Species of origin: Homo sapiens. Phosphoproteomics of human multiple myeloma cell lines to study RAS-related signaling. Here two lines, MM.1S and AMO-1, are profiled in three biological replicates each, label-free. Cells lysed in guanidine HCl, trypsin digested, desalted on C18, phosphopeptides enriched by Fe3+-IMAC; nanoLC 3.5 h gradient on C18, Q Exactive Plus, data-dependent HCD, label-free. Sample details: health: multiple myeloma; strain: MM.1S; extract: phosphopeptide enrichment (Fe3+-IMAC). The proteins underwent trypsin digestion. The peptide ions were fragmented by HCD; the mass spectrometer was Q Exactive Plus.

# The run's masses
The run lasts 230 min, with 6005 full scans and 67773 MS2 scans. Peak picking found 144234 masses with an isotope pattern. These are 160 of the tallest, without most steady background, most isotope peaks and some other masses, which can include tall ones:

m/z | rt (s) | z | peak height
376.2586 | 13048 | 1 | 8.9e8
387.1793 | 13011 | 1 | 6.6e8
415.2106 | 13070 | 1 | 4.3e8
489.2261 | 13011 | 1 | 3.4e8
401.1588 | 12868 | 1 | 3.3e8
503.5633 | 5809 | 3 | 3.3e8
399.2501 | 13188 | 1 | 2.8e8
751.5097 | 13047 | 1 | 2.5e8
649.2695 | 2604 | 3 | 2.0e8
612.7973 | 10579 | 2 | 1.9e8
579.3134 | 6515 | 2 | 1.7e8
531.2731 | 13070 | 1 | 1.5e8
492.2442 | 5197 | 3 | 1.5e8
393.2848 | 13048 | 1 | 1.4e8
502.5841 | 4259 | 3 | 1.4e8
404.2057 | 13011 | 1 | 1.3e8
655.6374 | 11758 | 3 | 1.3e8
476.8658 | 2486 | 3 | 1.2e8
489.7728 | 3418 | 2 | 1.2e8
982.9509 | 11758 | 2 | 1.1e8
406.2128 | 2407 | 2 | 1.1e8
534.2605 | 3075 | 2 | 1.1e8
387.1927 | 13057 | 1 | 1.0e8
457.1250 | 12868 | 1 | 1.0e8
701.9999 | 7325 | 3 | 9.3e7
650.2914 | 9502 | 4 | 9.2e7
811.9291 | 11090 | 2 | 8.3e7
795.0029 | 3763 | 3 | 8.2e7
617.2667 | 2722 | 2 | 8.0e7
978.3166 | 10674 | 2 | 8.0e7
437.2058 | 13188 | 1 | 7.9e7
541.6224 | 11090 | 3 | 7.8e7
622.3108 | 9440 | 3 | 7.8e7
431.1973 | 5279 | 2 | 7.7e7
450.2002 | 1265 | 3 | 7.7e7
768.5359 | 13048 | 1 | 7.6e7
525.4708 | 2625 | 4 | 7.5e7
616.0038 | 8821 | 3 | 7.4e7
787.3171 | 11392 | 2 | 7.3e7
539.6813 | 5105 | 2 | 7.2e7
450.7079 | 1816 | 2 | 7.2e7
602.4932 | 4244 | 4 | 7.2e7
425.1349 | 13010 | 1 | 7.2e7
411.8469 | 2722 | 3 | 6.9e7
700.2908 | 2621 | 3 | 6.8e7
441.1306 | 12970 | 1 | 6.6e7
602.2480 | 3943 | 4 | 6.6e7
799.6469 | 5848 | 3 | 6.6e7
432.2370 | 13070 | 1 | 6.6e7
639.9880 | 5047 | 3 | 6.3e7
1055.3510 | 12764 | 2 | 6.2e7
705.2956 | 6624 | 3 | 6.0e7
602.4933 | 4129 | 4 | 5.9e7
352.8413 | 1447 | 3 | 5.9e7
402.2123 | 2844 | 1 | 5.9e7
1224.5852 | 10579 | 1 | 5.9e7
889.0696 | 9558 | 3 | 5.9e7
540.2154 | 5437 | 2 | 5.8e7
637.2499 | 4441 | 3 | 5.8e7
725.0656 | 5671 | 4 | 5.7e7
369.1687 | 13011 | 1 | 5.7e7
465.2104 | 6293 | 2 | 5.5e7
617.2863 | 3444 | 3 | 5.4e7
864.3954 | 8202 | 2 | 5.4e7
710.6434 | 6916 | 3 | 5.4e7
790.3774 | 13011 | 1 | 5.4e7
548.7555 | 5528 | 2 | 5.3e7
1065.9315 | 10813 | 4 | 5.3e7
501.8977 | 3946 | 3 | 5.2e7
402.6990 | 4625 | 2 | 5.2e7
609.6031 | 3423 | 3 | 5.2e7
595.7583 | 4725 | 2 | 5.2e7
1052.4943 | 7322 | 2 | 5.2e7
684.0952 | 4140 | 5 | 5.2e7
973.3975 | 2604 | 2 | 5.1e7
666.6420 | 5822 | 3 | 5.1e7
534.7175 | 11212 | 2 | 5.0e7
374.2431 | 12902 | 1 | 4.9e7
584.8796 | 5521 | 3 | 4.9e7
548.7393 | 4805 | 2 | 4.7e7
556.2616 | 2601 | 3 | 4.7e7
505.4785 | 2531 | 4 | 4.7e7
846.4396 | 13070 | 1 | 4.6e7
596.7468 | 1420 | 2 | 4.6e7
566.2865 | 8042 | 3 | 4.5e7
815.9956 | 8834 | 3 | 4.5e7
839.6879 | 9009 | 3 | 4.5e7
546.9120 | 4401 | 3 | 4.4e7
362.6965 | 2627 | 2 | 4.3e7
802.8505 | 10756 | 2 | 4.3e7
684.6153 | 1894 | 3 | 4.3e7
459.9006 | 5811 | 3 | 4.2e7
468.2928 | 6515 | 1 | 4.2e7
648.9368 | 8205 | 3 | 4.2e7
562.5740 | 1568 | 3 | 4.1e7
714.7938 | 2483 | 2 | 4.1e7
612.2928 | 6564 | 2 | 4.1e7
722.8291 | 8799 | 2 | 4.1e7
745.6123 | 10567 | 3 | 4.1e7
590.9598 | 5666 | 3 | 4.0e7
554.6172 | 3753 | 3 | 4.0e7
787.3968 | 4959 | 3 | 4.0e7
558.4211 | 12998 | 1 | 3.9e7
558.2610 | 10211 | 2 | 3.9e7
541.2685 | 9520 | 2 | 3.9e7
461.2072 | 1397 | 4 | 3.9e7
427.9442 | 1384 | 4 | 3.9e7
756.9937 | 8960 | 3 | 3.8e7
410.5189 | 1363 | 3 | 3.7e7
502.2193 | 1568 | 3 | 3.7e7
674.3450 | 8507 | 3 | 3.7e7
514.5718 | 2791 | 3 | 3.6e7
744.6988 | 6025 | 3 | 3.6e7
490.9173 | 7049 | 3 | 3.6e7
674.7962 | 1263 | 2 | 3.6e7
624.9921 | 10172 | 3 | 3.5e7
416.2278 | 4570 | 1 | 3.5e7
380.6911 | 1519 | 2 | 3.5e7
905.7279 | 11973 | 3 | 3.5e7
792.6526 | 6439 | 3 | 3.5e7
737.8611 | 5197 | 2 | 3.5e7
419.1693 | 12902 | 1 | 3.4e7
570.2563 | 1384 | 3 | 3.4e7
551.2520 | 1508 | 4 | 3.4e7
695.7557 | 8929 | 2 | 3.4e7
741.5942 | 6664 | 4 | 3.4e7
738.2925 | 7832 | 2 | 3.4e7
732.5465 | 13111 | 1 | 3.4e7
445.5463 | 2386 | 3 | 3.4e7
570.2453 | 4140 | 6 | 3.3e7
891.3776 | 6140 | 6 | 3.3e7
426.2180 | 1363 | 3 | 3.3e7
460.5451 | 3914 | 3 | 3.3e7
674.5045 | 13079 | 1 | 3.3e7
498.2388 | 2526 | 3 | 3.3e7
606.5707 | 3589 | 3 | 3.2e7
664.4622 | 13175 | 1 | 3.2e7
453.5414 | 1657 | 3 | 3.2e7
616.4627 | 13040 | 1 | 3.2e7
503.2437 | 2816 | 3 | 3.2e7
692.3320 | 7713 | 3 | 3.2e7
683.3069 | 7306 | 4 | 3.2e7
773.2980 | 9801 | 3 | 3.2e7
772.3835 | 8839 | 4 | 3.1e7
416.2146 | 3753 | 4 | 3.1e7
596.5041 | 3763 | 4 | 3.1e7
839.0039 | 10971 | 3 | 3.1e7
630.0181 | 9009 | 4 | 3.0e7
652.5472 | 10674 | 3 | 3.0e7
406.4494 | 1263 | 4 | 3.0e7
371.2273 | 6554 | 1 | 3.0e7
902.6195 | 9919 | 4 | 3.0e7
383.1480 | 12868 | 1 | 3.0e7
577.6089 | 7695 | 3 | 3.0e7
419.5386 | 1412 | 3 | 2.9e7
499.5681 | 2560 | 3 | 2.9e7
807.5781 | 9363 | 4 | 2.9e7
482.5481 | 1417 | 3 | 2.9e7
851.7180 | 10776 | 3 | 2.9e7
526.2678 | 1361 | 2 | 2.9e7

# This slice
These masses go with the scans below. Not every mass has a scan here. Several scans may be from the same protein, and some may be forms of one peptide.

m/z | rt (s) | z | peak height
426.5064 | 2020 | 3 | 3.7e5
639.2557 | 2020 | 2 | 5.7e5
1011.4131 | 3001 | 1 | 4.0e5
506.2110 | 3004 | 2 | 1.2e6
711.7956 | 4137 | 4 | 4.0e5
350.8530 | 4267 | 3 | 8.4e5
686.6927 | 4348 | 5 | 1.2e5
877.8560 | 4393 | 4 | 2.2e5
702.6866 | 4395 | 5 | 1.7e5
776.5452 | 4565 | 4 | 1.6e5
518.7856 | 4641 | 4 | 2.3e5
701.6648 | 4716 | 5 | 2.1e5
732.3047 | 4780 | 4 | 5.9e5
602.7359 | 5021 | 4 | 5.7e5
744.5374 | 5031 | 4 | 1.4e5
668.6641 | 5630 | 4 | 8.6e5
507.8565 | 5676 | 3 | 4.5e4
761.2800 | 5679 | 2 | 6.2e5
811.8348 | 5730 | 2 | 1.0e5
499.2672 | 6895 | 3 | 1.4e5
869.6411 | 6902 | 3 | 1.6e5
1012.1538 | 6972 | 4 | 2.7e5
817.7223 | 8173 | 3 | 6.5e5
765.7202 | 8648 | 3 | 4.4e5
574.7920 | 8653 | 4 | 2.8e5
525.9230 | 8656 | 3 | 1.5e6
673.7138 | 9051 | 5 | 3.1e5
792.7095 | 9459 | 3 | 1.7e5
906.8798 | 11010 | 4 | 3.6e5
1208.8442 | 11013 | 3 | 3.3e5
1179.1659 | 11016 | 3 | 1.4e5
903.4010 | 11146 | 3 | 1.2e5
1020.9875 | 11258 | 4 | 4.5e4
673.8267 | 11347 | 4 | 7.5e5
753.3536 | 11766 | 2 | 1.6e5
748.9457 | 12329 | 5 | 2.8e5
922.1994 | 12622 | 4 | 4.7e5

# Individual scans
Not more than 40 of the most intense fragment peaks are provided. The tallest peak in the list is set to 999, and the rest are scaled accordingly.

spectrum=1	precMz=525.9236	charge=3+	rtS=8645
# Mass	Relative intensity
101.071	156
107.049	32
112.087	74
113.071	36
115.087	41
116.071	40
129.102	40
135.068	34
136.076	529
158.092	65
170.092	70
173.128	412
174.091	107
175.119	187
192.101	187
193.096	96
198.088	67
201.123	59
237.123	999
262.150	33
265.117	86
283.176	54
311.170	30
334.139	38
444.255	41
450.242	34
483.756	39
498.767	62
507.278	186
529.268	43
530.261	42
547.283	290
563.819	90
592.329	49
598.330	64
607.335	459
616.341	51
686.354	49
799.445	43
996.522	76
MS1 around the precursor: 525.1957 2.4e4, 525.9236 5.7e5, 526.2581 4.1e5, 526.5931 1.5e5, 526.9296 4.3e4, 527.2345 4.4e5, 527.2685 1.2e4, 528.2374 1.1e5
Interpreted peaks:
R-NH3 immonium	112.09
Y immonium	136.08
y1-NH3	158.09
SL-CO internal	173.13
y1	175.12
SL internal	201.12
a2	237.12
y2	262.15
b2	265.12
b3-H2O	334.14
y8(2+)	444.26
y10-H3PO4(2+)	507.28
y5-H2O	529.27
y5-NH3	530.26
y5	547.28
y11-H3PO4(2+)	563.82
y12-H3PO4(2+)	607.34
y6-NH3	686.35
y7-NH3	799.45
Top candidate: TYSLGS(+79.97)ALRPSTSR [almost certain, 99%]

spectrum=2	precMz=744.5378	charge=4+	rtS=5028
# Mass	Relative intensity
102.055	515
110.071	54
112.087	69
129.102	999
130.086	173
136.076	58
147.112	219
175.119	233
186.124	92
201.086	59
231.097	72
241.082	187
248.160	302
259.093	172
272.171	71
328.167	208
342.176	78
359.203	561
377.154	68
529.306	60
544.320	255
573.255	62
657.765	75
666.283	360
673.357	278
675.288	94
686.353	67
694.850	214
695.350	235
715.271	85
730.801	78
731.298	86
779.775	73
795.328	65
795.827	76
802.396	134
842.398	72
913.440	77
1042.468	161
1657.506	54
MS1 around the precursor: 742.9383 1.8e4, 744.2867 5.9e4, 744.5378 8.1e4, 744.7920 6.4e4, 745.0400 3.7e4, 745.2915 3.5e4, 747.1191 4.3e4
Interpreted peaks:
E immonium	102.06
R-NH3 immonium	112.09
Y immonium	136.08
y1	175.12
b6-H3PO4(2+)	328.17
y3-NH3	342.18
y3	359.20
b6(2+)	377.15
y5	544.32
b11-H3PO4(2+)	657.77
y6	673.36
b12-H3PO4(2+)	715.27
y7	802.40
y8-H2O	913.44
y9-H2O	1042.47
Top candidate: RGRS(+79.97)TDEYS(+79.97)EADEEEEEEEGKPSR selected as M+1 [about even, 50%]; or RGRST(+79.97)DEYS(+79.97)EADEEEEEEEGKPSR selected as M+1 [less likely, 20%]; or RGRS(+79.97)TDEY(+79.97)SEADEEEEEEEGKPSR selected as M+1 [less likely, 15%]; or RGRST(+79.97)DEY(+79.97)SEADEEEEEEEGKPSR selected as M+1 [less likely, 5%]

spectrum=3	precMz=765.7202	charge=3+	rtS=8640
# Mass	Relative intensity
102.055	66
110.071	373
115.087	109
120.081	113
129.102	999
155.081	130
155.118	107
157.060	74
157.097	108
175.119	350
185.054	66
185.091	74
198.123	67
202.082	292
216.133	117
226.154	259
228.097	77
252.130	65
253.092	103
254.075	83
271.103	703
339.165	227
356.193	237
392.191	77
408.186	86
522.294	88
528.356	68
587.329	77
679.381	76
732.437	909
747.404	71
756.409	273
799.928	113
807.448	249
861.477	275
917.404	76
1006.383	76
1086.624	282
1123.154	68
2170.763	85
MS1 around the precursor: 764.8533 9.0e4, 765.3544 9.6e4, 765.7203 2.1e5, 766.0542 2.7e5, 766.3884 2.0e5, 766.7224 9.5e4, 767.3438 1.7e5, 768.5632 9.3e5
Interpreted peaks:
E immonium	102.06
F immonium	120.08
PG internal	155.08
SP-CO internal	157.10
y1	175.12
b2-NH3	185.05
SP internal	185.09
SK-H2O internal	198.12
b2	202.08
SK internal	216.13
PK internal	226.15
b3-H3PO4	271.10
SPGP internal	339.17
y3-NH3	392.19
y4	522.29
y10(2+)	587.33
y12(2+)	679.38
y6	732.44
y14-H2O(2+)	747.40
y14(2+)	756.41
y15(2+)	799.93
y7	861.48
y9	1086.62
Top candidate: SNS(+79.97)ISKSPGPSSPKEPLLFSR [about even, 60%]; or SNSIS(+79.97)KSPGPSSPKEPLLFSR [less likely, 30%]; or SNSISKS(+79.97)PGPSSPKEPLLFSR [less likely, 5%]

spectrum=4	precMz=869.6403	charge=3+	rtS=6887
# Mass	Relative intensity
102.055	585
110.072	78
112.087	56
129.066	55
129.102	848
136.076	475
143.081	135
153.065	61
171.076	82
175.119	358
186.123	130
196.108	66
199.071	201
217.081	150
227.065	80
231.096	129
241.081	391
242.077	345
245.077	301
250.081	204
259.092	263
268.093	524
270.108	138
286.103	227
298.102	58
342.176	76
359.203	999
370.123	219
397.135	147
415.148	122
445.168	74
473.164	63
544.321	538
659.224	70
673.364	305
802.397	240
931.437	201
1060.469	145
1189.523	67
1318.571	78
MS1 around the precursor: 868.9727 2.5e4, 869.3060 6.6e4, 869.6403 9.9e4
Interpreted peaks:
E immonium	102.06
R-NH3 immonium	112.09
Y immonium	136.08
b2-H3PO4	171.08
y1	175.12
GK internal	186.12
TD-H2O internal	199.07
TD internal	217.08
DE-H2O internal	227.07
EE-CO internal	231.10
EE-H2O internal	241.08
DE internal	245.08
EE internal	259.09
b3-H3PO4	286.10
y3-NH3	342.18
y3	359.20
b4-H3PO4	415.15
y5	544.32
y6	673.36
y7	802.40
y8	931.44
y10	1189.52
y11	1318.57
Top candidate: S(+79.97)TDEYS(+79.97)EADEEEEEEEGKPSR selected as M+2 [about even, 45%]; or ST(+79.97)DEYS(+79.97)EADEEEEEEEGKPSR selected as M+2 [less likely, 25%]; or S(+79.97)TDEY(+79.97)SEADEEEEEEEGKPSR selected as M+2 [less likely, 15%]; or ST(+79.97)DEY(+79.97)SEADEEEEEEEGKPSR selected as M+2 [less likely, 5%]

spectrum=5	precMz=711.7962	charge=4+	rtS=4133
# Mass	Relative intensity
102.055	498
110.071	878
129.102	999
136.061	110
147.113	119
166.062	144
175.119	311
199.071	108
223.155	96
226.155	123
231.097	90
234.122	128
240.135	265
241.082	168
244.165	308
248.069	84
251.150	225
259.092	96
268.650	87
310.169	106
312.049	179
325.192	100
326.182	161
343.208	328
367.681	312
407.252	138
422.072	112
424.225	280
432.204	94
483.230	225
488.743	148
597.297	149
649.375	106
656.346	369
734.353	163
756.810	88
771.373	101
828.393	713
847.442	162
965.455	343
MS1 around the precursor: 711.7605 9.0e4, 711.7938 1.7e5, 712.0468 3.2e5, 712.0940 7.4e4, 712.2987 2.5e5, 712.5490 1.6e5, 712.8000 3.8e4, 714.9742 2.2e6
Interpreted peaks:
E immonium	102.06
H immonium	110.07
y1	175.12
a2	223.16
EE-CO internal	231.10
EE-H2O internal	241.08
SC(+57.02) internal	248.07
b2	251.15
EE internal	259.09
b5(2+)	325.19
y3-NH3	326.18
y3	343.21
b3	407.25
b7-H3PO4(2+)	424.23
y9(2+)	483.23
b8-H3PO4(2+)	488.74
b5	649.38
y6	656.35
y14(2+)	756.81
y7	771.37
y8	828.39
b7-H3PO4	847.44
y9	965.46
Top candidate: LHRIET(+79.97)DEEESC(+57.02)DNAHGDANQPAR [almost certain, 98%]

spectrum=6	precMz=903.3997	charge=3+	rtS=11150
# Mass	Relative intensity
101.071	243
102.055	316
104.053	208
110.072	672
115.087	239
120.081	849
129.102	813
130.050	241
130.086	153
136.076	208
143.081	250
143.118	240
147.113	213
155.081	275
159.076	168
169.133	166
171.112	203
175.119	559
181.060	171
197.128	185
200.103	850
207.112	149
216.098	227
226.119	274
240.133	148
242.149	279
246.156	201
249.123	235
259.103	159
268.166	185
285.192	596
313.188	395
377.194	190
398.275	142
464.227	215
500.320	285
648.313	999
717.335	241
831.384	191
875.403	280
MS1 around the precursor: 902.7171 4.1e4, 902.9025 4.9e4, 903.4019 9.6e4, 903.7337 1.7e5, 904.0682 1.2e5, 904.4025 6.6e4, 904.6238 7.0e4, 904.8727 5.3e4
Interpreted peaks:
Q immonium	101.07
M immonium	104.05
a2	115.09
F immonium	120.08
b2	143.08
GL-CO internal	143.12
SA internal	159.08
GL internal	171.11
y1	175.12
b3	200.10
SQ internal	216.10
AGL internal	242.15
y2	246.16
SGN internal	259.10
a4	285.19
b4	313.19
y3	377.19
y4	464.23
y6	648.31
y7-H3PO4	717.34
y9-H3PO4	875.40
Top candidate: AAGLLGANSASFSQASGNMGTS(+79.97)PSSMAR [highly likely, 90%]

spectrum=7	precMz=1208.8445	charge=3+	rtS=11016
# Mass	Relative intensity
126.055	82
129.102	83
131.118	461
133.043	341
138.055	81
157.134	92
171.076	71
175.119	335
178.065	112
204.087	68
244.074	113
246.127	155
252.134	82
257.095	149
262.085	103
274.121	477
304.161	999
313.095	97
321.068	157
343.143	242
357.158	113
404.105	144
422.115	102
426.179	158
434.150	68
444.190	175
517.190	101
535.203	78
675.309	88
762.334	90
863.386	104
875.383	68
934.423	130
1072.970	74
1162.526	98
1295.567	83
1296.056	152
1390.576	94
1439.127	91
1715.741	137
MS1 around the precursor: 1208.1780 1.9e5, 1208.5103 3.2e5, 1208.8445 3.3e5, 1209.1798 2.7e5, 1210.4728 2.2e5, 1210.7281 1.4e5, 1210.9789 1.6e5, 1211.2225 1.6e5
Interpreted peaks:
C(cam) immonium	133.04
y1	175.12
C(+57.02)T-H2O internal	244.07
a2	246.13
C(+57.02)T internal	262.09
b2	274.12
y2	304.16
C(+57.02)C(+57.02) internal	321.07
C(+57.02)C(+57.02)T-H2O internal	404.11
C(+57.02)C(+57.02)T internal	422.12
b3	434.15
b4-H2O	517.19
b4	535.20
y6	675.31
y7	762.33
y8	863.39
y9	934.42
y20-H3PO4(2+)	1072.97
b11-H2O	1162.53
y25-H3PO4(2+)	1295.57
b24-H3PO4(2+)	1296.06
y13-H3PO4	1390.58
y28-H3PO4(2+)	1439.13
y16-H3PO4	1715.74
Top candidate: LC(+57.02)C(+57.02)TLSSLSSAAETGRDPLDS(+79.97)EEEATSGAQDER selected as M+2 [highly likely, 85%]

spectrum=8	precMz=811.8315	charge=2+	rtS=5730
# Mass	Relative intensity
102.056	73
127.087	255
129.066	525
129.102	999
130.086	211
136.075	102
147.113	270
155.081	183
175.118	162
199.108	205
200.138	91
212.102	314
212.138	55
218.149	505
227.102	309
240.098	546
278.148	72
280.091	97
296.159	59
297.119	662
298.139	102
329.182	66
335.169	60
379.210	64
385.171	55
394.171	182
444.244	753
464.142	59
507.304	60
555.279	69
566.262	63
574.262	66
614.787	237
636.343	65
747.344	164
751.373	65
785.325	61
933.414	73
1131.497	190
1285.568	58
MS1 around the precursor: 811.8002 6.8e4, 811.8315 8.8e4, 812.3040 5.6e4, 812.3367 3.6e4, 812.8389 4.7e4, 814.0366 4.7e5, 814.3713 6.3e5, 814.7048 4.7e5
Interpreted peaks:
E immonium	102.06
GP-CO internal	127.09
y1-H2O	129.10
y1-NH3	130.09
y1	147.11
GP internal	155.08
PT internal	199.11
y2-H2O	200.14
y2	218.15
EP internal	227.10
b2-H3PO4	240.10
PPT-H2O internal	278.15
PPT internal	296.16
b3-H3PO4	297.12
PEA internal	298.14
y3-H2O	329.18
PTGE internal	385.17
b4-H3PO4	394.17
y4	444.24
y5-H2O	555.28
y11(2+)	566.26
y12(2+)	614.79
y7	747.34
y9	933.41
Top candidate: (+42.01)-S(+79.97)QGPPTGESSEPEAK [almost certain, 99%]

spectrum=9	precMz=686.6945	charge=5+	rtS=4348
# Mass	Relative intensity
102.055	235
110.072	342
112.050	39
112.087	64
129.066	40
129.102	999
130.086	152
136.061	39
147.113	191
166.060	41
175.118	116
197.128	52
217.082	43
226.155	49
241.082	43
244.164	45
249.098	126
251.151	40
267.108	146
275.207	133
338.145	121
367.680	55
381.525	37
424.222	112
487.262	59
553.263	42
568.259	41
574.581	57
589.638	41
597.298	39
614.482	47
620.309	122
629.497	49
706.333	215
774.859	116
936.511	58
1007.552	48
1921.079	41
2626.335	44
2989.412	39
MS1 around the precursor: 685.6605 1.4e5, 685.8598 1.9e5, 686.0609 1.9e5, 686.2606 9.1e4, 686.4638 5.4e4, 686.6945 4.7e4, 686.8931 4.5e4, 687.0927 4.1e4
Interpreted peaks:
E immonium	102.06
H immonium	110.07
R-NH3 immonium	112.09
y1	175.12
b2	251.15
b7-H3PO4(2+)	424.22
y4	487.26
b9-H3PO4(2+)	553.26
y11(2+)	620.31
y13(2+)	706.33
y14(2+)	774.86
Top candidate: LHRIET(+79.97)DEEESC(+57.02)DNAHGDANQPARDSQPR selected as M+2 [highly likely, 85%]

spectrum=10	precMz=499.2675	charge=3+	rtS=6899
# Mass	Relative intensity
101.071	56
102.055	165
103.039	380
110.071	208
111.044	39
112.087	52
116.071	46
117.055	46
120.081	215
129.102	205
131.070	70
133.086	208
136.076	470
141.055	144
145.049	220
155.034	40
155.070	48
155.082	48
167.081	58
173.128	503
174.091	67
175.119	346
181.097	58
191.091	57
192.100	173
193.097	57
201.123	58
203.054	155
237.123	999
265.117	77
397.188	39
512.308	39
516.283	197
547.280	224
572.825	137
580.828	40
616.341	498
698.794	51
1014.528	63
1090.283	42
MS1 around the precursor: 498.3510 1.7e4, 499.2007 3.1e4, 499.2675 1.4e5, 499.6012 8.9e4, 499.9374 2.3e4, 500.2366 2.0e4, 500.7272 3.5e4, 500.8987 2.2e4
Against scan 1, this peptide measures about 79.97 Da lighter. Recurring here: scan 1's b2, y1 and y5.
Interpreted peaks:
R-NH3 immonium	112.09
Y immonium	136.08
SL-CO internal	173.13
y1	175.12
SL internal	201.12
a2	237.12
b2	265.12
y10(2+)	516.28
y5	547.28
y11(2+)	572.83
y12(2+)	616.34
y10-NH3	1014.53
Top candidate: TYSLGSALRPSTSR [highly likely, 90%]

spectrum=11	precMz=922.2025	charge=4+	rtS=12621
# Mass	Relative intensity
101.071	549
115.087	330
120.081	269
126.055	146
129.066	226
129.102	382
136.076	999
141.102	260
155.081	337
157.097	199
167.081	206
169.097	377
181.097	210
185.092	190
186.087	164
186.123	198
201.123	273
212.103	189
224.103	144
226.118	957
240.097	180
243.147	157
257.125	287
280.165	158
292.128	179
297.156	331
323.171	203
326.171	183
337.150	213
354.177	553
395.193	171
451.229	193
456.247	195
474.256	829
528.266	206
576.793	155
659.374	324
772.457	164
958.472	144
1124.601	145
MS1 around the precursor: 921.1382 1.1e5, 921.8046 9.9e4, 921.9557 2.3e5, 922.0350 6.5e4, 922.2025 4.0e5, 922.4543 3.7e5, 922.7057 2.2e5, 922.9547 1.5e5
Interpreted peaks:
Q immonium	101.07
a2	129.10
Y immonium	136.08
b2	157.10
b3-H3PO4	226.12
b4-H3PO4	323.17
PLD internal	326.17
y4-H2O	456.25
y4	474.26
y6	659.37
y7	772.46
y22-H3PO4(2+)	1124.60
Top candidate: VGS(+79.97)PLDYSLVDLPSTNGQS(+79.97)PGKAIENLIGKPTEK selected as M+1 [about even, 40%]; or VGS(+79.97)PLDYSLVDLPS(+79.97)TNGQSPGKAIENLIGKPTEK selected as M+1 [less likely, 5%]

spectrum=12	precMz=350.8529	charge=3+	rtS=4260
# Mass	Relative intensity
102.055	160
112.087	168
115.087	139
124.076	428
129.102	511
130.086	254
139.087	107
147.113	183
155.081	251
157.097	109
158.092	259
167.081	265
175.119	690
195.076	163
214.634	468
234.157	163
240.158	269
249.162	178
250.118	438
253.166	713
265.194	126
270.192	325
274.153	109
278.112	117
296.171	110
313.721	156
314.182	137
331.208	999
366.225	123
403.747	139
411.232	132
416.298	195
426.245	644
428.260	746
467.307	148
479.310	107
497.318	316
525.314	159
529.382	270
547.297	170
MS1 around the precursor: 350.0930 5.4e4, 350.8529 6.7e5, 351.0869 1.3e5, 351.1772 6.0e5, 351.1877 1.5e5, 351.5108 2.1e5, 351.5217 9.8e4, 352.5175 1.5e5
Interpreted peaks:
R-NH3 immonium	112.09
GV-CO internal	129.10
PG internal	155.08
GV internal	157.10
y1-NH3	158.09
y1	175.12
y4(2+)	214.63
b2-NH3	253.17
b2	270.19
y3-NH3	314.18
y3	331.21
y4-NH3	411.23
b4-H3PO4	426.25
y4	428.26
b5-H3PO4	525.31
Top candidate: LRS(+79.97)SVPGVR [more likely than not, 65%]; or LRSS(+79.97)VPGVR [less likely, 35%]

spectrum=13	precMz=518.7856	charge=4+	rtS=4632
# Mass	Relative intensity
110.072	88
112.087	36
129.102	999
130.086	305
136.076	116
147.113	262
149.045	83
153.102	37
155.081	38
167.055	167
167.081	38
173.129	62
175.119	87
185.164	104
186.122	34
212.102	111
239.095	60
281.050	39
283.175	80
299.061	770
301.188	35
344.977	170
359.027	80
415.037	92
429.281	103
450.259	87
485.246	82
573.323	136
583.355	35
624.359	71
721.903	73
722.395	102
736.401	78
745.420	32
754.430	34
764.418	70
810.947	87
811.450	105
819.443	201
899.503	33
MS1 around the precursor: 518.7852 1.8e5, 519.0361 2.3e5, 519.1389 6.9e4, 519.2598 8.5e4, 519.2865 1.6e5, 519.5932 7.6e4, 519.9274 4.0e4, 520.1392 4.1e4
Interpreted peaks:
R-NH3 immonium	112.09
b2(2+)	129.10
y1-NH3	130.09
y1	147.11
y8(2+)	450.26
y15-H3PO4(2+)	810.95
y15-H3PO4(2+)+i	811.45
y8	899.50
Top candidate: KKPNATRPVT(+79.97)PPRGMITK [about even, 55%]; or KKPNAT(+79.97)RPVTPPRGMITK [less likely, 5%]

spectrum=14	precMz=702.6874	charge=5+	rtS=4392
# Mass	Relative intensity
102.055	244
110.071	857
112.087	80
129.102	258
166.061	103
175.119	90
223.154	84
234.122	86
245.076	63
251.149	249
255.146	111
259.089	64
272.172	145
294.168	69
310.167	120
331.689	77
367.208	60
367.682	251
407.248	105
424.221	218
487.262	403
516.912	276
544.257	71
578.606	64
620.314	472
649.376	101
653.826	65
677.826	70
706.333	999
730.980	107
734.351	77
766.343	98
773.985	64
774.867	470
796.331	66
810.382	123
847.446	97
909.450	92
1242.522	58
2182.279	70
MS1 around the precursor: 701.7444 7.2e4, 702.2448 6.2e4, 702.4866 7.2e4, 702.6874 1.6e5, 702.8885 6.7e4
Interpreted peaks:
E immonium	102.06
H immonium	110.07
R-NH3 immonium	112.09
y1	175.12
a2	223.15
DE internal	245.08
b2	251.15
y2-NH3	255.15
y2	272.17
HR internal	294.17
b3	407.25
b7-H3PO4(2+)	424.22
y4	487.26
y14(3+)	516.91
y16(3+)	578.61
y11(2+)	620.31
b5	649.38
y12(2+)	677.83
y13(2+)	706.33
y14-NH3(2+)	766.34
y14(2+)	774.87
y15(2+)	810.38
b7-H3PO4	847.45
y8-NH3	909.45
Top candidate: LHRIET(+79.97)DEEES(+79.97)C(+57.02)DNAHGDANQPARDSQPR selected as M+2 [highly likely, 85%]

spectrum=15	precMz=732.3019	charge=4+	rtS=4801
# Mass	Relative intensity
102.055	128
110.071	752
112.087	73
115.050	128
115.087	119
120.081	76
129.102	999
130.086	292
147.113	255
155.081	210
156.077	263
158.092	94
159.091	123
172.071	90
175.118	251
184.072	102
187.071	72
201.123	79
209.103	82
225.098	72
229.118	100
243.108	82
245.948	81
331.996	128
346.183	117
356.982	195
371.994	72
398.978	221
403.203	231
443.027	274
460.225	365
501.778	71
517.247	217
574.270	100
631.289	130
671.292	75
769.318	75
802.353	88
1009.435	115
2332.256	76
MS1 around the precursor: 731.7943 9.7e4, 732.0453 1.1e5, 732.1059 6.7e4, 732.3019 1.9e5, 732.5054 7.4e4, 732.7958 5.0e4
Interpreted peaks: no ion series assigned
Top candidate: unidentified

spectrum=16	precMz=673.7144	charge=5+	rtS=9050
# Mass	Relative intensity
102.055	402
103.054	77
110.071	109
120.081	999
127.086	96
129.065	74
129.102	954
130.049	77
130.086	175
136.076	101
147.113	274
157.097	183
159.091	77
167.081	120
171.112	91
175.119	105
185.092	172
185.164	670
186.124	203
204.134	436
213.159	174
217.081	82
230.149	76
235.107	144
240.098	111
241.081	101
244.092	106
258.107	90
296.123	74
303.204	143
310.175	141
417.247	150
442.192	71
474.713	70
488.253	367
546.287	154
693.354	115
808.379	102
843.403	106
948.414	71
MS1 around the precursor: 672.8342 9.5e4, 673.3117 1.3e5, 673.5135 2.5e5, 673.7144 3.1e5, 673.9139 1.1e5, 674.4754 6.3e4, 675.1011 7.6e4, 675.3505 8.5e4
Interpreted peaks:
E immonium	102.06
F immonium	120.08
y1-H2O	129.10
y1-NH3	130.09
Y immonium	136.08
y1	147.11
VG internal	157.10
a2	185.16
y2-H2O	186.12
y2	204.13
b2	213.16
ES internal	217.08
TK internal	230.15
EQ-H2O internal	240.10
EN internal	244.09
EQ internal	258.11
y3	303.20
y4	417.25
y5	546.29
y6	693.35
y7	808.38
Top candidate: VLPS(+79.97)EQESTKKPYRIESDEEEDFENVGK selected as M+2 [less likely, 25%]; or VLPSEQESTKKPYRIES(+79.97)DEEEDFENVGK selected as M+2 [less likely, 25%]; or VLPSEQES(+79.97)TKKPYRIESDEEEDFENVGK selected as M+2 [less likely, 20%]; or VLPSEQEST(+79.97)KKPYRIESDEEEDFENVGK selected as M+2 [less likely, 10%]

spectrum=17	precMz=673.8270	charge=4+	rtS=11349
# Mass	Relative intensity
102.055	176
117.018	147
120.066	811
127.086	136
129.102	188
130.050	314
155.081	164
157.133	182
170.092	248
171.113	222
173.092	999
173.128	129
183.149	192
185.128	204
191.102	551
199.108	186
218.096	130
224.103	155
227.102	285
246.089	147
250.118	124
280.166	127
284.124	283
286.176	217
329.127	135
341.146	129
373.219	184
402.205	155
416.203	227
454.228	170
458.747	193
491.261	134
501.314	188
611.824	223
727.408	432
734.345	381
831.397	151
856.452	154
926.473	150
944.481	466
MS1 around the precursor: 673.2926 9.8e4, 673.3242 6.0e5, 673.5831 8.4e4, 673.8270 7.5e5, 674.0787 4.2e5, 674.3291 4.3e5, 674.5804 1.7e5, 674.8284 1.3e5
Interpreted peaks:
E immonium	102.06
a2	218.10
b2	246.09
b3-H2O	329.13
y3	373.22
y4	501.31
y11-H3PO4(2+)	611.82
y6	727.41
y7	856.45
Top candidate: NMTVEQLLTGSPTS(+79.97)PTVEPEKPTR [more likely than not, 70%]; or NMTVEQLLTGS(+79.97)PTSPTVEPEKPTR [less likely, 5%]; or NMTVEQLLTGSPTSPT(+79.97)VEPEKPTR [less likely, 5%]

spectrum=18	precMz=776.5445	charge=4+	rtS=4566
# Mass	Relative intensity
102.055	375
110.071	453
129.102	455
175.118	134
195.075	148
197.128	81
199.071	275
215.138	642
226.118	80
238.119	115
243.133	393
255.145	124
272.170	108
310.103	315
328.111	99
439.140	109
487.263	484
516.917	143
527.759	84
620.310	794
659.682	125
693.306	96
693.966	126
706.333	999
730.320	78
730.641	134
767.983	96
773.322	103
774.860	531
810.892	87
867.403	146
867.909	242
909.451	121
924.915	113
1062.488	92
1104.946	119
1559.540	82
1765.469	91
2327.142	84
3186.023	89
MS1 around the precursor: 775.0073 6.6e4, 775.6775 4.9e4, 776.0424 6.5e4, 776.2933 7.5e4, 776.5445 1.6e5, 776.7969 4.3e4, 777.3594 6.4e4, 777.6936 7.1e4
Interpreted peaks:
E immonium	102.06
H immonium	110.07
y1	175.12
a2	215.14
QP internal	226.12
b2	243.13
y2-NH3	255.15
y2	272.17
y4	487.26
y11(2+)	620.31
y13(2+)	706.33
y14(2+)	774.86
y16(2+)	867.40
y16(2+)+i	867.91
y8-NH3	909.45
y17(2+)	924.92
Top candidate: IET(+79.97)DEEES(+79.97)C(+57.02)DNAHGDANQPARDSQPR selected as M+2 [highly likely, 90%]

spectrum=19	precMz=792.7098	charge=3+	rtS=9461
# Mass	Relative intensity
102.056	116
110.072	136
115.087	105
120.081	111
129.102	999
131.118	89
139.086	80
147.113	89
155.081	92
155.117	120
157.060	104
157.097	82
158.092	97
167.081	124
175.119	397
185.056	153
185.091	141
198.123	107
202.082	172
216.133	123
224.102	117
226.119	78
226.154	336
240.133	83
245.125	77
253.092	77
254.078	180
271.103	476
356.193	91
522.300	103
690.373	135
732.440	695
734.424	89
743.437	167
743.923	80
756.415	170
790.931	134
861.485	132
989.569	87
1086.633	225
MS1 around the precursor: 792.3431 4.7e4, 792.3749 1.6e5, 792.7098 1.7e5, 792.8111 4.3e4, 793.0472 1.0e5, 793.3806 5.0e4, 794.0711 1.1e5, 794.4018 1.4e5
Interpreted peaks:
E immonium	102.06
F immonium	120.08
PG internal	155.08
PS-CO internal	157.10
y1-NH3	158.09
PS-H2O internal	167.08
y1	175.12
b2-NH3	185.06
PS internal	185.09
SK-H2O internal	198.12
b2	202.08
SK internal	216.13
PK internal	226.15
y2-NH3	245.13
b3-H3PO4	271.10
y4	522.30
y6	732.44
y14(2+)	756.42
y15-H3PO4(2+)	790.93
y7	861.49
y8	989.57
y9	1086.63
Top candidate: SNS(+79.97)ISKS(+79.97)PGPSSPKEPLLFSR selected as M+1 [more likely than not, 65%]; or SNSIS(+79.97)KS(+79.97)PGPSSPKEPLLFSR selected as M+1 [less likely, 30%]

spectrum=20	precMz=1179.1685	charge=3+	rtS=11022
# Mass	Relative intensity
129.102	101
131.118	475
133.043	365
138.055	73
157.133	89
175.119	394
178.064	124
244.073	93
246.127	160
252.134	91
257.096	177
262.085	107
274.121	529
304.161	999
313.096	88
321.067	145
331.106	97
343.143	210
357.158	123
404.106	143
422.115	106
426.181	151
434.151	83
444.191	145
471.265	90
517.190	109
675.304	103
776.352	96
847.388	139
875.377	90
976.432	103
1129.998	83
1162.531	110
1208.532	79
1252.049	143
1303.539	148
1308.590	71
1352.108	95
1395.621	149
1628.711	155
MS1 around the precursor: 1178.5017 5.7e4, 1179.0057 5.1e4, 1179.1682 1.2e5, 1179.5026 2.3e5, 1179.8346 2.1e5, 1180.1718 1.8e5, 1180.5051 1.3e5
Interpreted peaks:
C(cam) immonium	133.04
y1	175.12
C(+57.02)T-H2O internal	244.07
a2	246.13
C(+57.02)T internal	262.09
b2	274.12
y2	304.16
C(+57.02)C(+57.02) internal	321.07
C(+57.02)C(+57.02)T-H2O internal	404.11
C(+57.02)C(+57.02)T internal	422.12
b3	434.15
b4-H2O	517.19
y6	675.30
y7	776.35
y8	847.39
y9	976.43
b11-H2O	1162.53
y23-H3PO4(2+)	1208.53
y24-H3PO4(2+)	1252.05
y12-H3PO4	1303.54
y25-H3PO4(2+)	1308.59
y26-H3PO4(2+)	1352.11
y27-H3PO4(2+)	1395.62
y15-H3PO4	1628.71
Top candidate: LC(+57.02)C(+57.02)TLSSLSSAAETGRDPLDS(+79.97)EEEATGAQDER [highly likely, 90%]

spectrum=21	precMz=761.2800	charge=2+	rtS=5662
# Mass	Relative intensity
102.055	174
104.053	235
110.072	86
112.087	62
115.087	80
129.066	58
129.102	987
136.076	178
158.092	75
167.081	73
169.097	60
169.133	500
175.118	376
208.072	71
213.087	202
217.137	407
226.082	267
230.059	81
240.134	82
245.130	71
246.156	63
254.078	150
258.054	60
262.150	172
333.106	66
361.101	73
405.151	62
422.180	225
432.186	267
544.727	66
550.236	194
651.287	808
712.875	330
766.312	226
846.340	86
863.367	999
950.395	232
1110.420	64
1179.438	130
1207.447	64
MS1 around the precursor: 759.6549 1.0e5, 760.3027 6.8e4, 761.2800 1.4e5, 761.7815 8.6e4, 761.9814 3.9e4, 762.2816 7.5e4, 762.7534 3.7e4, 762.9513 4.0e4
Interpreted peaks:
M immonium	104.05
R-NH3 immonium	112.09
y1-NH3	158.09
y1	175.12
PD internal	213.09
a2	217.14
b2	245.13
y2	262.15
y3-NH3	405.15
y3	422.18
y7(2+)	432.19
y4	550.24
y5	651.29
y6	766.31
y7-NH3	846.34
y7	863.37
y8	950.40
y9	1110.42
y10-H3PO4	1179.44
Top candidate: IMS(+79.97)C(+57.02)SPDTQC(+57.02)SR [almost certain, 99%]

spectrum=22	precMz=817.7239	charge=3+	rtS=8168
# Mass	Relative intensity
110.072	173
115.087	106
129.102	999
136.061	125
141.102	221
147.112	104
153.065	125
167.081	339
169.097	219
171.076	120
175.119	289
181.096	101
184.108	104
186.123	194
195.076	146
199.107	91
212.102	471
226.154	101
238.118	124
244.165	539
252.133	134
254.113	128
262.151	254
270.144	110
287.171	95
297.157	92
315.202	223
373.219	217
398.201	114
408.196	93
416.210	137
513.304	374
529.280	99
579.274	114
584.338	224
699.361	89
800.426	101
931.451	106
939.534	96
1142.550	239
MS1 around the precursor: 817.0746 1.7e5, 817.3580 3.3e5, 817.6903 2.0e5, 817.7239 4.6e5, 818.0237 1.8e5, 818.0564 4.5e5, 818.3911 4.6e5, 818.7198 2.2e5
Interpreted peaks:
y1-H2O	129.10
y1	147.11
b2-H2O	169.10
y2-H2O	226.15
y2	244.17
APT-H2O internal	252.13
APT internal	270.14
b3	315.20
y5	513.30
y6	584.34
y7	699.36
y9	931.45
y11	1142.55
Top candidate: VSKSPS(+79.97)PASTSTVPNMTDAPTAPK [less likely, 25%]; or VSKS(+79.97)PSPASTSTVPNMTDAPTAPK [less likely, 25%]; or VS(+79.97)KSPSPASTSTVPNMTDAPTAPK [less likely, 20%]; or VSKSPSPASTST(+79.97)VPNMTDAPTAPK [less likely, 5%]

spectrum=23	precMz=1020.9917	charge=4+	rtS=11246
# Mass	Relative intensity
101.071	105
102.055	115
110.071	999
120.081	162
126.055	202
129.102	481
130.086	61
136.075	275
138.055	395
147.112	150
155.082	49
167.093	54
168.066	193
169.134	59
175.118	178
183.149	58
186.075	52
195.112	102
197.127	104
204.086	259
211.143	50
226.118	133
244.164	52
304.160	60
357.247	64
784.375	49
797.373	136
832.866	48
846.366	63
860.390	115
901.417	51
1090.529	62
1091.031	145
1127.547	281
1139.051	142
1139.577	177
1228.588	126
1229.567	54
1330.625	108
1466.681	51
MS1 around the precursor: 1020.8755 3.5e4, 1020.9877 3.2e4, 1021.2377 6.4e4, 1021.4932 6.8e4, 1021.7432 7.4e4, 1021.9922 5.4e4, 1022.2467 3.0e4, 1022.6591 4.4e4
Interpreted peaks:
Q immonium	101.07
E immonium	102.06
H immonium	110.07
Y immonium	136.08
PG internal	155.08
y1	175.12
LP-CO internal	183.15
PP internal	195.11
LP internal	211.14
y2	304.16
b15-H3PO4(2+)	797.37
b15(2+)	846.37
y7	860.39
b8-H3PO4	901.42
y20(2+)	1090.53
y20(2+)+i	1091.03
y10	1127.55
y21(2+)	1139.05
y11	1228.59
y13	1466.68
Top candidate: LRSC(+57.02)S(+79.97)VTDAVAEQGHLPPPSVAYVHTTPGLPSGWEER [less likely, 35%]; or LRS(+79.97)C(+57.02)SVTDAVAEQGHLPPPSVAYVHTTPGLPSGWEER [less likely, 35%]; or LRSC(+57.02)SVT(+79.97)DAVAEQGHLPPPSVAYVHTTPGLPSGWEER [less likely, 20%]

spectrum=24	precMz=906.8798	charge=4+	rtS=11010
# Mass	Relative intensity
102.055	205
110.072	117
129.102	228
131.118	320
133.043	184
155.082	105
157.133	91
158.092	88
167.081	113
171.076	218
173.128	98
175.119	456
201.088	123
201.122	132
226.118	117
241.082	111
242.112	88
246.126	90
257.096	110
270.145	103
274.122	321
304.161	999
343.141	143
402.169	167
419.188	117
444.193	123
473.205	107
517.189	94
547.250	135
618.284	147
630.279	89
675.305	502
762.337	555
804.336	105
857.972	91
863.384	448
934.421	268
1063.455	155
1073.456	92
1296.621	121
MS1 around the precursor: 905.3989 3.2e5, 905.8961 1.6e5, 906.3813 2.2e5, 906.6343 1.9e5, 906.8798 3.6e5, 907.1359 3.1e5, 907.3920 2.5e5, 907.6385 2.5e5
Interpreted peaks:
E immonium	102.06
C(cam) immonium	133.04
y1-NH3	158.09
LS-CO internal	173.13
y1	175.12
AE internal	201.09
LS internal	201.12
a2	246.13
b2	274.12
y2	304.16
y3	419.19
b4-H2O	517.19
y4	547.25
y5	618.28
b5-H2O	630.28
y6	675.31
y7	762.34
b7-H2O	804.34
y8	863.38
y9	934.42
y10	1063.46
y20-NH3(2+)	1073.46
Top candidate: LC(+57.02)C(+57.02)TLSSLSS(+79.97)AAETGRDPLDSEEEATSGAQDER selected as M+2 [less likely, 20%]; or LC(+57.02)C(+57.02)TLSSLS(+79.97)SAAETGRDPLDSEEEATSGAQDER selected as M+2 [less likely, 15%]; or LC(+57.02)C(+57.02)TLSSLSSAAETGRDPLDS(+79.97)EEEATSGAQDER selected as M+2 [less likely, 15%]; or LC(+57.02)C(+57.02)TLSS(+79.97)LSSAAETGRDPLDSEEEATSGAQDER selected as M+2 [less likely, 15%]

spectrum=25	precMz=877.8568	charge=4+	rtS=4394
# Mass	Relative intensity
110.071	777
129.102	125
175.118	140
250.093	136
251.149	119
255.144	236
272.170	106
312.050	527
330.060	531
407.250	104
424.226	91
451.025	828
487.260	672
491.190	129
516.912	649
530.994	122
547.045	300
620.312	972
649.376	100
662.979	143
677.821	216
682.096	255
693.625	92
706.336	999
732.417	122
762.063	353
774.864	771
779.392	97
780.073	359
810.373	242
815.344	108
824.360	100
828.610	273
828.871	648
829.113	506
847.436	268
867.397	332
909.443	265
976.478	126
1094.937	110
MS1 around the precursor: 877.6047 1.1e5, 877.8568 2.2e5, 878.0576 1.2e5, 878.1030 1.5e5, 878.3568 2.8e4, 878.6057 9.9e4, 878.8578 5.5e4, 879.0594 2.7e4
Interpreted peaks:
H immonium	110.07
y1	175.12
b2	251.15
y2-NH3	255.14
y2	272.17
b3	407.25
b7-H3PO4(2+)	424.23
y4	487.26
y14(3+)	516.91
y11(2+)	620.31
b5	649.38
y12(2+)	677.82
y13(2+)	706.34
b6-H3PO4	732.42
y14(2+)	774.86
y15(2+)	810.37
b7-H3PO4	847.44
y16(2+)	867.40
y8-NH3	909.44
b8-H3PO4	976.48
Top candidate: LHRIET(+79.97)DEEES(+79.97)C(+57.02)DNAHGDANQPARDSQPR selected as M+1 [almost certain, 98%]

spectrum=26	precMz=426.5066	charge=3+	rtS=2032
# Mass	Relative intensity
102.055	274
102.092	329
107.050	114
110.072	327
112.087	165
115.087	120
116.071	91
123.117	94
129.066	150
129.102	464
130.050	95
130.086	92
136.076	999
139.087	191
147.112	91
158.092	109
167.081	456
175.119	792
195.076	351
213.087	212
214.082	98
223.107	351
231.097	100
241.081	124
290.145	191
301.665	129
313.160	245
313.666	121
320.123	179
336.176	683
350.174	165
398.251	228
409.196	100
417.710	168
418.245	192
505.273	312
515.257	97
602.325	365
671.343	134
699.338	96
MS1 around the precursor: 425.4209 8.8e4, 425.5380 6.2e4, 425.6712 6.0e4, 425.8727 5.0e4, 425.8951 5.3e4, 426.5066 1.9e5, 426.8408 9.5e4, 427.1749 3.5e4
Interpreted peaks:
a1	102.06
R-NH3 immonium	112.09
Y immonium	136.08
y1-NH3	158.09
y1	175.12
a2	231.10
b2-H2O	241.08
y2	290.15
y5(2+)	301.67
y6-H3PO4(2+)	336.18
y7-H3PO4(2+)	417.71
y3	418.25
y4	505.27
y5	602.33
y6-H3PO4	671.34
Top candidate: EESYS(+79.97)PSKDR [almost certain, 99%]

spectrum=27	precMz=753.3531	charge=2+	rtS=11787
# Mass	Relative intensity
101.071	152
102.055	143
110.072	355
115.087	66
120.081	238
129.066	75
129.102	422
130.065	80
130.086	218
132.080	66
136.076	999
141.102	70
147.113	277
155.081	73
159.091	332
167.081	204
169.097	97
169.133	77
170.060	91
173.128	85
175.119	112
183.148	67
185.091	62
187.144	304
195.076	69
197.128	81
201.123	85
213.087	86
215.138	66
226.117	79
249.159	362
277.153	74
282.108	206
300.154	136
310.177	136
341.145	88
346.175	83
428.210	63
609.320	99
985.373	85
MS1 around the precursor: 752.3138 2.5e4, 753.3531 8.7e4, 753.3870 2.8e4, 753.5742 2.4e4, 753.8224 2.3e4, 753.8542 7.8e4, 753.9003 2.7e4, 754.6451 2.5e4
Interpreted peaks:
Q immonium	101.07
y1-H2O	129.10
y1-NH3	130.09
Y immonium	136.08
y1	147.11
a2	249.16
b2	277.15
LAD internal	300.15
y2	310.18
PDQ internal	341.15
b3-H3PO4	346.18
DQLA internal	428.21
y5	609.32
Top candidate: YIS(+79.97)PDQLADLYK [highly likely, 90%]

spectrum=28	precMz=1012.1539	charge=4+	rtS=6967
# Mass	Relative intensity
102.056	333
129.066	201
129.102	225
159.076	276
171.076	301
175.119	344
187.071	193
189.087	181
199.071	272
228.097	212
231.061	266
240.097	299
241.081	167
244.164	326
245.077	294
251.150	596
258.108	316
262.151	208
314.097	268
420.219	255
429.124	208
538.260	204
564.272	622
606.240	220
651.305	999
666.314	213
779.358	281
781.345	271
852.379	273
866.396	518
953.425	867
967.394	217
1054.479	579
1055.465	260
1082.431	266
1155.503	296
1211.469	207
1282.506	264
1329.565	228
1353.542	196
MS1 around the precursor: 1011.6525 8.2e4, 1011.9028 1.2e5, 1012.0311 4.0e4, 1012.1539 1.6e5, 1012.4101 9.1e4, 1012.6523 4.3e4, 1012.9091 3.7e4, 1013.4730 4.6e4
Interpreted peaks:
E immonium	102.06
SA internal	159.08
TS-H2O internal	171.08
y1	175.12
DA internal	187.07
TS internal	189.09
DD internal	231.06
EQ-H2O internal	240.10
DE internal	245.08
b2	251.15
EQ internal	258.11
y2	262.15
y4	420.22
b5	538.26
y6	564.27
b11(2+)	606.24
y7	651.31
b6	666.31
y8	779.36
b7	781.35
b8	852.38
y9	866.40
y10	953.43
b9	967.39
y11	1054.48
b10	1082.43
y12	1155.50
b11	1211.47
b12	1282.51
y14	1329.57
b13	1353.54
Top candidate: LHSAEQDADDEAADDTDDTS(+79.97)SVTSSASSTTSSQSGSGTSR selected as M+2 [less likely, 20%]; or LHSAEQDADDEAADDTDDTSS(+79.97)VTSSASSTTSSQSGSGTSR selected as M+2 [less likely, 20%]; or LHSAEQDADDEAADDTDDTSSVTS(+79.97)SASSTTSSQSGSGTSR selected as M+2 [less likely, 15%]; or LHSAEQDADDEAADDT(+79.97)DDTSSVTSSASSTTSSQSGSGTSR selected as M+2 [less likely, 10%]

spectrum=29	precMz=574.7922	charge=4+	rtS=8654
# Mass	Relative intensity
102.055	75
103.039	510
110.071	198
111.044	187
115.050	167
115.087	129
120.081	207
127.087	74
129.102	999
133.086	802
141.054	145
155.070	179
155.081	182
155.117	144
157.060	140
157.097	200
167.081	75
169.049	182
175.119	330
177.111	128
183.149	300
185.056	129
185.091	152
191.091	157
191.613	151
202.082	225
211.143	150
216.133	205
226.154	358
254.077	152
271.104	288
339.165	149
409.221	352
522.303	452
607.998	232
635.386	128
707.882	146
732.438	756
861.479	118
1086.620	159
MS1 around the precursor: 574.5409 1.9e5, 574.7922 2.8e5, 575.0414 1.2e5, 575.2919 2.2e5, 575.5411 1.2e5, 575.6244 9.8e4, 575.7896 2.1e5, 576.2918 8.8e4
Interpreted peaks:
E immonium	102.06
F immonium	120.08
y1	175.12
b2-NH3	185.06
b2	202.08
b3-H2O	271.10
PGPS internal	339.17
y3	409.22
y4	522.30
y5	635.39
y13(2+)	707.88
y6	732.44
y7	861.48
y9	1086.62
Top candidate: SNSISKS(+79.97)PGPSSPKEPLLFSR selected as M+1 [about even, 40%]; or SNS(+79.97)ISKSPGPSSPKEPLLFSR selected as M+1 [less likely, 30%]; or SNSIS(+79.97)KSPGPSSPKEPLLFSR selected as M+1 [less likely, 15%]; or SNSISKSPGPSS(+79.97)PKEPLLFSR selected as M+1 [less likely, 5%]

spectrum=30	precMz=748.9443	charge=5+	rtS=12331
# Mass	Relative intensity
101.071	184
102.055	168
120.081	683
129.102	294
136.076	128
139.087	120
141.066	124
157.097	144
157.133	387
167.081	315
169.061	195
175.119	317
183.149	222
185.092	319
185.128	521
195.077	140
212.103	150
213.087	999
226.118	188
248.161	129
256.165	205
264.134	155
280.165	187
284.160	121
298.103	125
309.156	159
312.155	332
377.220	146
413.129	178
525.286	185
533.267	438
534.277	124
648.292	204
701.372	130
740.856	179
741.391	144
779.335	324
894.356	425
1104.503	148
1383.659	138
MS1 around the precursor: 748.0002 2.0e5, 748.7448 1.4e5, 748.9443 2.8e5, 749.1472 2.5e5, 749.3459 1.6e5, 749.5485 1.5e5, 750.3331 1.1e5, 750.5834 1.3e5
Interpreted peaks:
Q immonium	101.07
E immonium	102.06
F immonium	120.08
PS-CO internal	157.10
a2	157.13
PS-H2O internal	167.08
y1	175.12
PS internal	185.09
b2	185.13
PD internal	213.09
PQ internal	226.12
b3	256.17
VPS internal	284.16
VPD internal	312.16
b10-H3PO4(2+)	525.29
y4	533.27
y5	648.29
y13-H3PO4(2+)	740.86
y6	779.34
y7	894.36
y9	1104.50
y12-H3PO4	1383.66
Top candidate: LAALKDEPQT(+79.97)VPDVPSFGESPPLS(+79.97)PIDMDTQER selected as M+1 [more likely than not, 65%]; or LAALKDEPQTVPDVPSFGES(+79.97)PPLS(+79.97)PIDMDTQER selected as M+1 [less likely, 15%]; or LAALKDEPQTVPDVPS(+79.97)FGESPPLS(+79.97)PIDMDTQER selected as M+1 [less likely, 5%]

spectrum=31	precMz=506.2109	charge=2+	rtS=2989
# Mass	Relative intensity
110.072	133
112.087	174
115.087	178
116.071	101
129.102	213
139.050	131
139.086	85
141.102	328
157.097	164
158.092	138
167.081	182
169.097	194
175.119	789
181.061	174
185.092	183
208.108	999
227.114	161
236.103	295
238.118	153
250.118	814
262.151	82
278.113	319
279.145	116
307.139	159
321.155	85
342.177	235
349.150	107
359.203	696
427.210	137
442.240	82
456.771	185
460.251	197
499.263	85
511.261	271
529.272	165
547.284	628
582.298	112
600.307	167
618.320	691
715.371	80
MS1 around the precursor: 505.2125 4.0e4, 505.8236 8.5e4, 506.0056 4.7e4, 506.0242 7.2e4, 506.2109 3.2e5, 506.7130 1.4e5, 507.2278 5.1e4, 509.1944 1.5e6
Interpreted peaks:
R-NH3 immonium	112.09
y1-NH3	158.09
y1	175.12
y2	262.15
y3-NH3	342.18
y3	359.20
y4-H2O	442.24
y4	460.25
y5-H2O	529.27
y5	547.28
y6-H2O	600.31
y6	618.32
y7	715.37
Top candidate: (+42.01)-SS(+79.97)PASTPSR [highly likely, 90%]; or (+42.01)-S(+79.97)SPASTPSR [less likely, 10%]

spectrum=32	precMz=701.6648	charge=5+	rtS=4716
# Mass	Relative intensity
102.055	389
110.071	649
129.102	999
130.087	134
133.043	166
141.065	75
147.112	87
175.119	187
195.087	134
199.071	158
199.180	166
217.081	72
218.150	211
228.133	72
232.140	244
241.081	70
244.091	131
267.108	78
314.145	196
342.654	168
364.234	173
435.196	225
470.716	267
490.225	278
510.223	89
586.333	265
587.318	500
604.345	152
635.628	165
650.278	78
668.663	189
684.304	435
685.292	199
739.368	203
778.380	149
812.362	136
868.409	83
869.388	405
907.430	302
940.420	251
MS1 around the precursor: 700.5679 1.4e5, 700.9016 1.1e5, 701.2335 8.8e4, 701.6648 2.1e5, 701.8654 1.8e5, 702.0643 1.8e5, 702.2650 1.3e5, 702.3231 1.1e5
Interpreted peaks:
E immonium	102.06
H immonium	110.07
C(cam) immonium	133.04
y1	175.12
HG internal	195.09
SE-H2O internal	199.07
a2	199.18
SE internal	217.08
y2	232.14
HE internal	267.11
y5(2+)	314.15
y6(2+)	342.65
b3	364.23
y9(2+)	435.20
y10(2+)	470.72
y4	490.23
y6	684.30
y8	812.36
y9	869.39
y10	940.42
Top candidate: LIHGEDS(+79.97)DSEGEEEGRGSS(+79.97)GC(+57.02)SEAGGAGHEEGR [less likely, 15%]; or LIHGEDS(+79.97)DSEGEEEGRGS(+79.97)SGC(+57.02)SEAGGAGHEEGR [less likely, 15%]; or LIHGEDS(+79.97)DSEGEEEGRGSSGC(+57.02)S(+79.97)EAGGAGHEEGR [less likely, 10%]; or LIHGEDSDS(+79.97)EGEEEGRGSS(+79.97)GC(+57.02)SEAGGAGHEEGR [less likely, 10%]

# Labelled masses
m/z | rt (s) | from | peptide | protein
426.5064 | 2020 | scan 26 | EESYS(+79.97)PSKDR | RSF1
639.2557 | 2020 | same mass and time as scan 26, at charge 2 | EESYS(+79.97)PSKDR | RSF1
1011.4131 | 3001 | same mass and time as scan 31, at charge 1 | (+42.01)-SS(+79.97)PASTPSR (site uncertain) | MCM4
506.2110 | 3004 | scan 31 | (+42.01)-SS(+79.97)PASTPSR (site uncertain) | MCM4
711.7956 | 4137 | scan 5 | LHRIET(+79.97)DEEESC(+57.02)DNAHGDANQPAR | RSF1
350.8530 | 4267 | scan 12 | LRS(+79.97)SVPGVR (site uncertain) | VIM
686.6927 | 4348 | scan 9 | LHRIET(+79.97)DEEESC(+57.02)DNAHGDANQPARDSQPR selected as M+2 | RSF1
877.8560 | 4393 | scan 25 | LHRIET(+79.97)DEEES(+79.97)C(+57.02)DNAHGDANQPARDSQPR selected as M+1 | RSF1
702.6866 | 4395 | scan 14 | LHRIET(+79.97)DEEES(+79.97)C(+57.02)DNAHGDANQPARDSQPR selected as M+2 | RSF1
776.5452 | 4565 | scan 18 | IET(+79.97)DEEES(+79.97)C(+57.02)DNAHGDANQPARDSQPR selected as M+2 | RSF1
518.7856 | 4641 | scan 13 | KKPNATRPVT(+79.97)PPRGMITK (uncertain) | PPP1CC, if the peptide is right
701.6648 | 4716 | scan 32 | LIHGEDS(+79.97)DSEGEEEGRGSS(+79.97)GC(+57.02)SEAGGAGHEEGR (only a guess) | UBE2O, if the peptide is right
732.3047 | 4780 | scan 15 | unknown | -
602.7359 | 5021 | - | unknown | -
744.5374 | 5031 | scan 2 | RGRS(+79.97)TDEYS(+79.97)EADEEEEEEEGKPSR selected as M+1 (site uncertain) | RSF1
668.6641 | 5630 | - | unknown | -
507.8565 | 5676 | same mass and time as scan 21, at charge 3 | IMS(+79.97)C(+57.02)SPDTQC(+57.02)SR | UBE2O
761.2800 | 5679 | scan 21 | IMS(+79.97)C(+57.02)SPDTQC(+57.02)SR | UBE2O
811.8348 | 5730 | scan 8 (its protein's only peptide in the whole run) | (+42.01)-S(+79.97)QGPPTGESSEPEAK | SMG5 (rests on one peptide)
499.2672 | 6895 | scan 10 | TYSLGSALRPSTSR | VIM
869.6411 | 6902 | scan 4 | S(+79.97)TDEYS(+79.97)EADEEEEEEEGKPSR selected as M+2 (site uncertain) | RSF1
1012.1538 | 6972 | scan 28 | LHSAEQDADDEAADDTDDTS(+79.97)SVTSSASSTTSSQSGSGTSR selected as M+2 (only a guess) | UBE2O, if the peptide is right
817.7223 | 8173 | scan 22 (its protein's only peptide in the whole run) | VSKSPS(+79.97)PASTSTVPNMTDAPTAPK (only a guess) | ICE2, if the peptide is right (rests on one peptide)
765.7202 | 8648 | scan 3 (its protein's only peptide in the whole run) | SNS(+79.97)ISKSPGPSSPKEPLLFSR (site uncertain) | LIMK2 (rests on one peptide)
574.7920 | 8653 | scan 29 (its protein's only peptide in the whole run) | SNSISKS(+79.97)PGPSSPKEPLLFSR selected as M+1 (site uncertain) | LIMK2 (rests on one peptide)
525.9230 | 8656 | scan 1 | TYSLGS(+79.97)ALRPSTSR | VIM
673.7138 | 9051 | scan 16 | VLPS(+79.97)EQESTKKPYRIESDEEEDFENVGK selected as M+2 (site uncertain) | RSF1
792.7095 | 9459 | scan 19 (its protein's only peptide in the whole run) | SNS(+79.97)ISKS(+79.97)PGPSSPKEPLLFSR selected as M+1 (site uncertain) | LIMK2 (rests on one peptide)
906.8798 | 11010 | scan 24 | LC(+57.02)C(+57.02)TLSSLSS(+79.97)AAETGRDPLDSEEEATSGAQDER selected as M+2 (only a guess) | CFAP410, if the peptide is right
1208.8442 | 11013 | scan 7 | LC(+57.02)C(+57.02)TLSSLSSAAETGRDPLDS(+79.97)EEEATSGAQDER selected as M+2 | CFAP410
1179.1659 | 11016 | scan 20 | LC(+57.02)C(+57.02)TLSSLSSAAETGRDPLDS(+79.97)EEEATGAQDER | a variant or close relative of CFAP410
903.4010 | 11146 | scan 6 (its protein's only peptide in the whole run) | AAGLLGANSASFSQASGNMGTS(+79.97)PSSMAR | DERPC (rests on one peptide)
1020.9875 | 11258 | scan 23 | LRSC(+57.02)S(+79.97)VTDAVAEQGHLPPPSVAYVHTTPGLPSGWEER (site uncertain) | a variant or close relative of NEDD4L
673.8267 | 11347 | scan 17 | NMTVEQLLTGSPTS(+79.97)PTVEPEKPTR (site uncertain) | UBE2O
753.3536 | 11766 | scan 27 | YIS(+79.97)PDQLADLYK | ENO1
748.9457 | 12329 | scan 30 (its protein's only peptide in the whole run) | LAALKDEPQT(+79.97)VPDVPSFGESPPLS(+79.97)PIDMDTQER selected as M+1 (site uncertain) | JUND (rests on one peptide)
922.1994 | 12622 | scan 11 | VGS(+79.97)PLDYSLVDLPSTNGQS(+79.97)PGKAIENLIGKPTEK selected as M+1 (only a guess) | RSF1, if the peptide is right

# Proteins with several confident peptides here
- Scans 1, 10 and 12: 2 peptides of Vimentin (VIM, P08670). These scans cover residues 37-50 and 70-78 of its 466 residues.
- Scans 2, 4, 5, 9, 14, 16, 18, 25 and 26: 7 peptides of Remodeling and spacing factor 1 (RSF1, Q96T23). These scans cover residues 469-478, 1274-1297 and 1300-1356 of its 1441 residues. Scan 11 may belong here too.
- Scans 7 and 20: 2 peptides of Cilia- and flagella-associated protein 410 (CFAP410, O43822) or of its close relatives. Scan 24 may belong here too.
- Scans 17 and 21: 2 peptides of (E3-independent) E2 ubiquitin-conjugating enzyme (UBE2O, Q9C0C9). These scans cover residues 397-408 and 826-849 of its 1292 residues. Scans 28 and 32 may belong here too.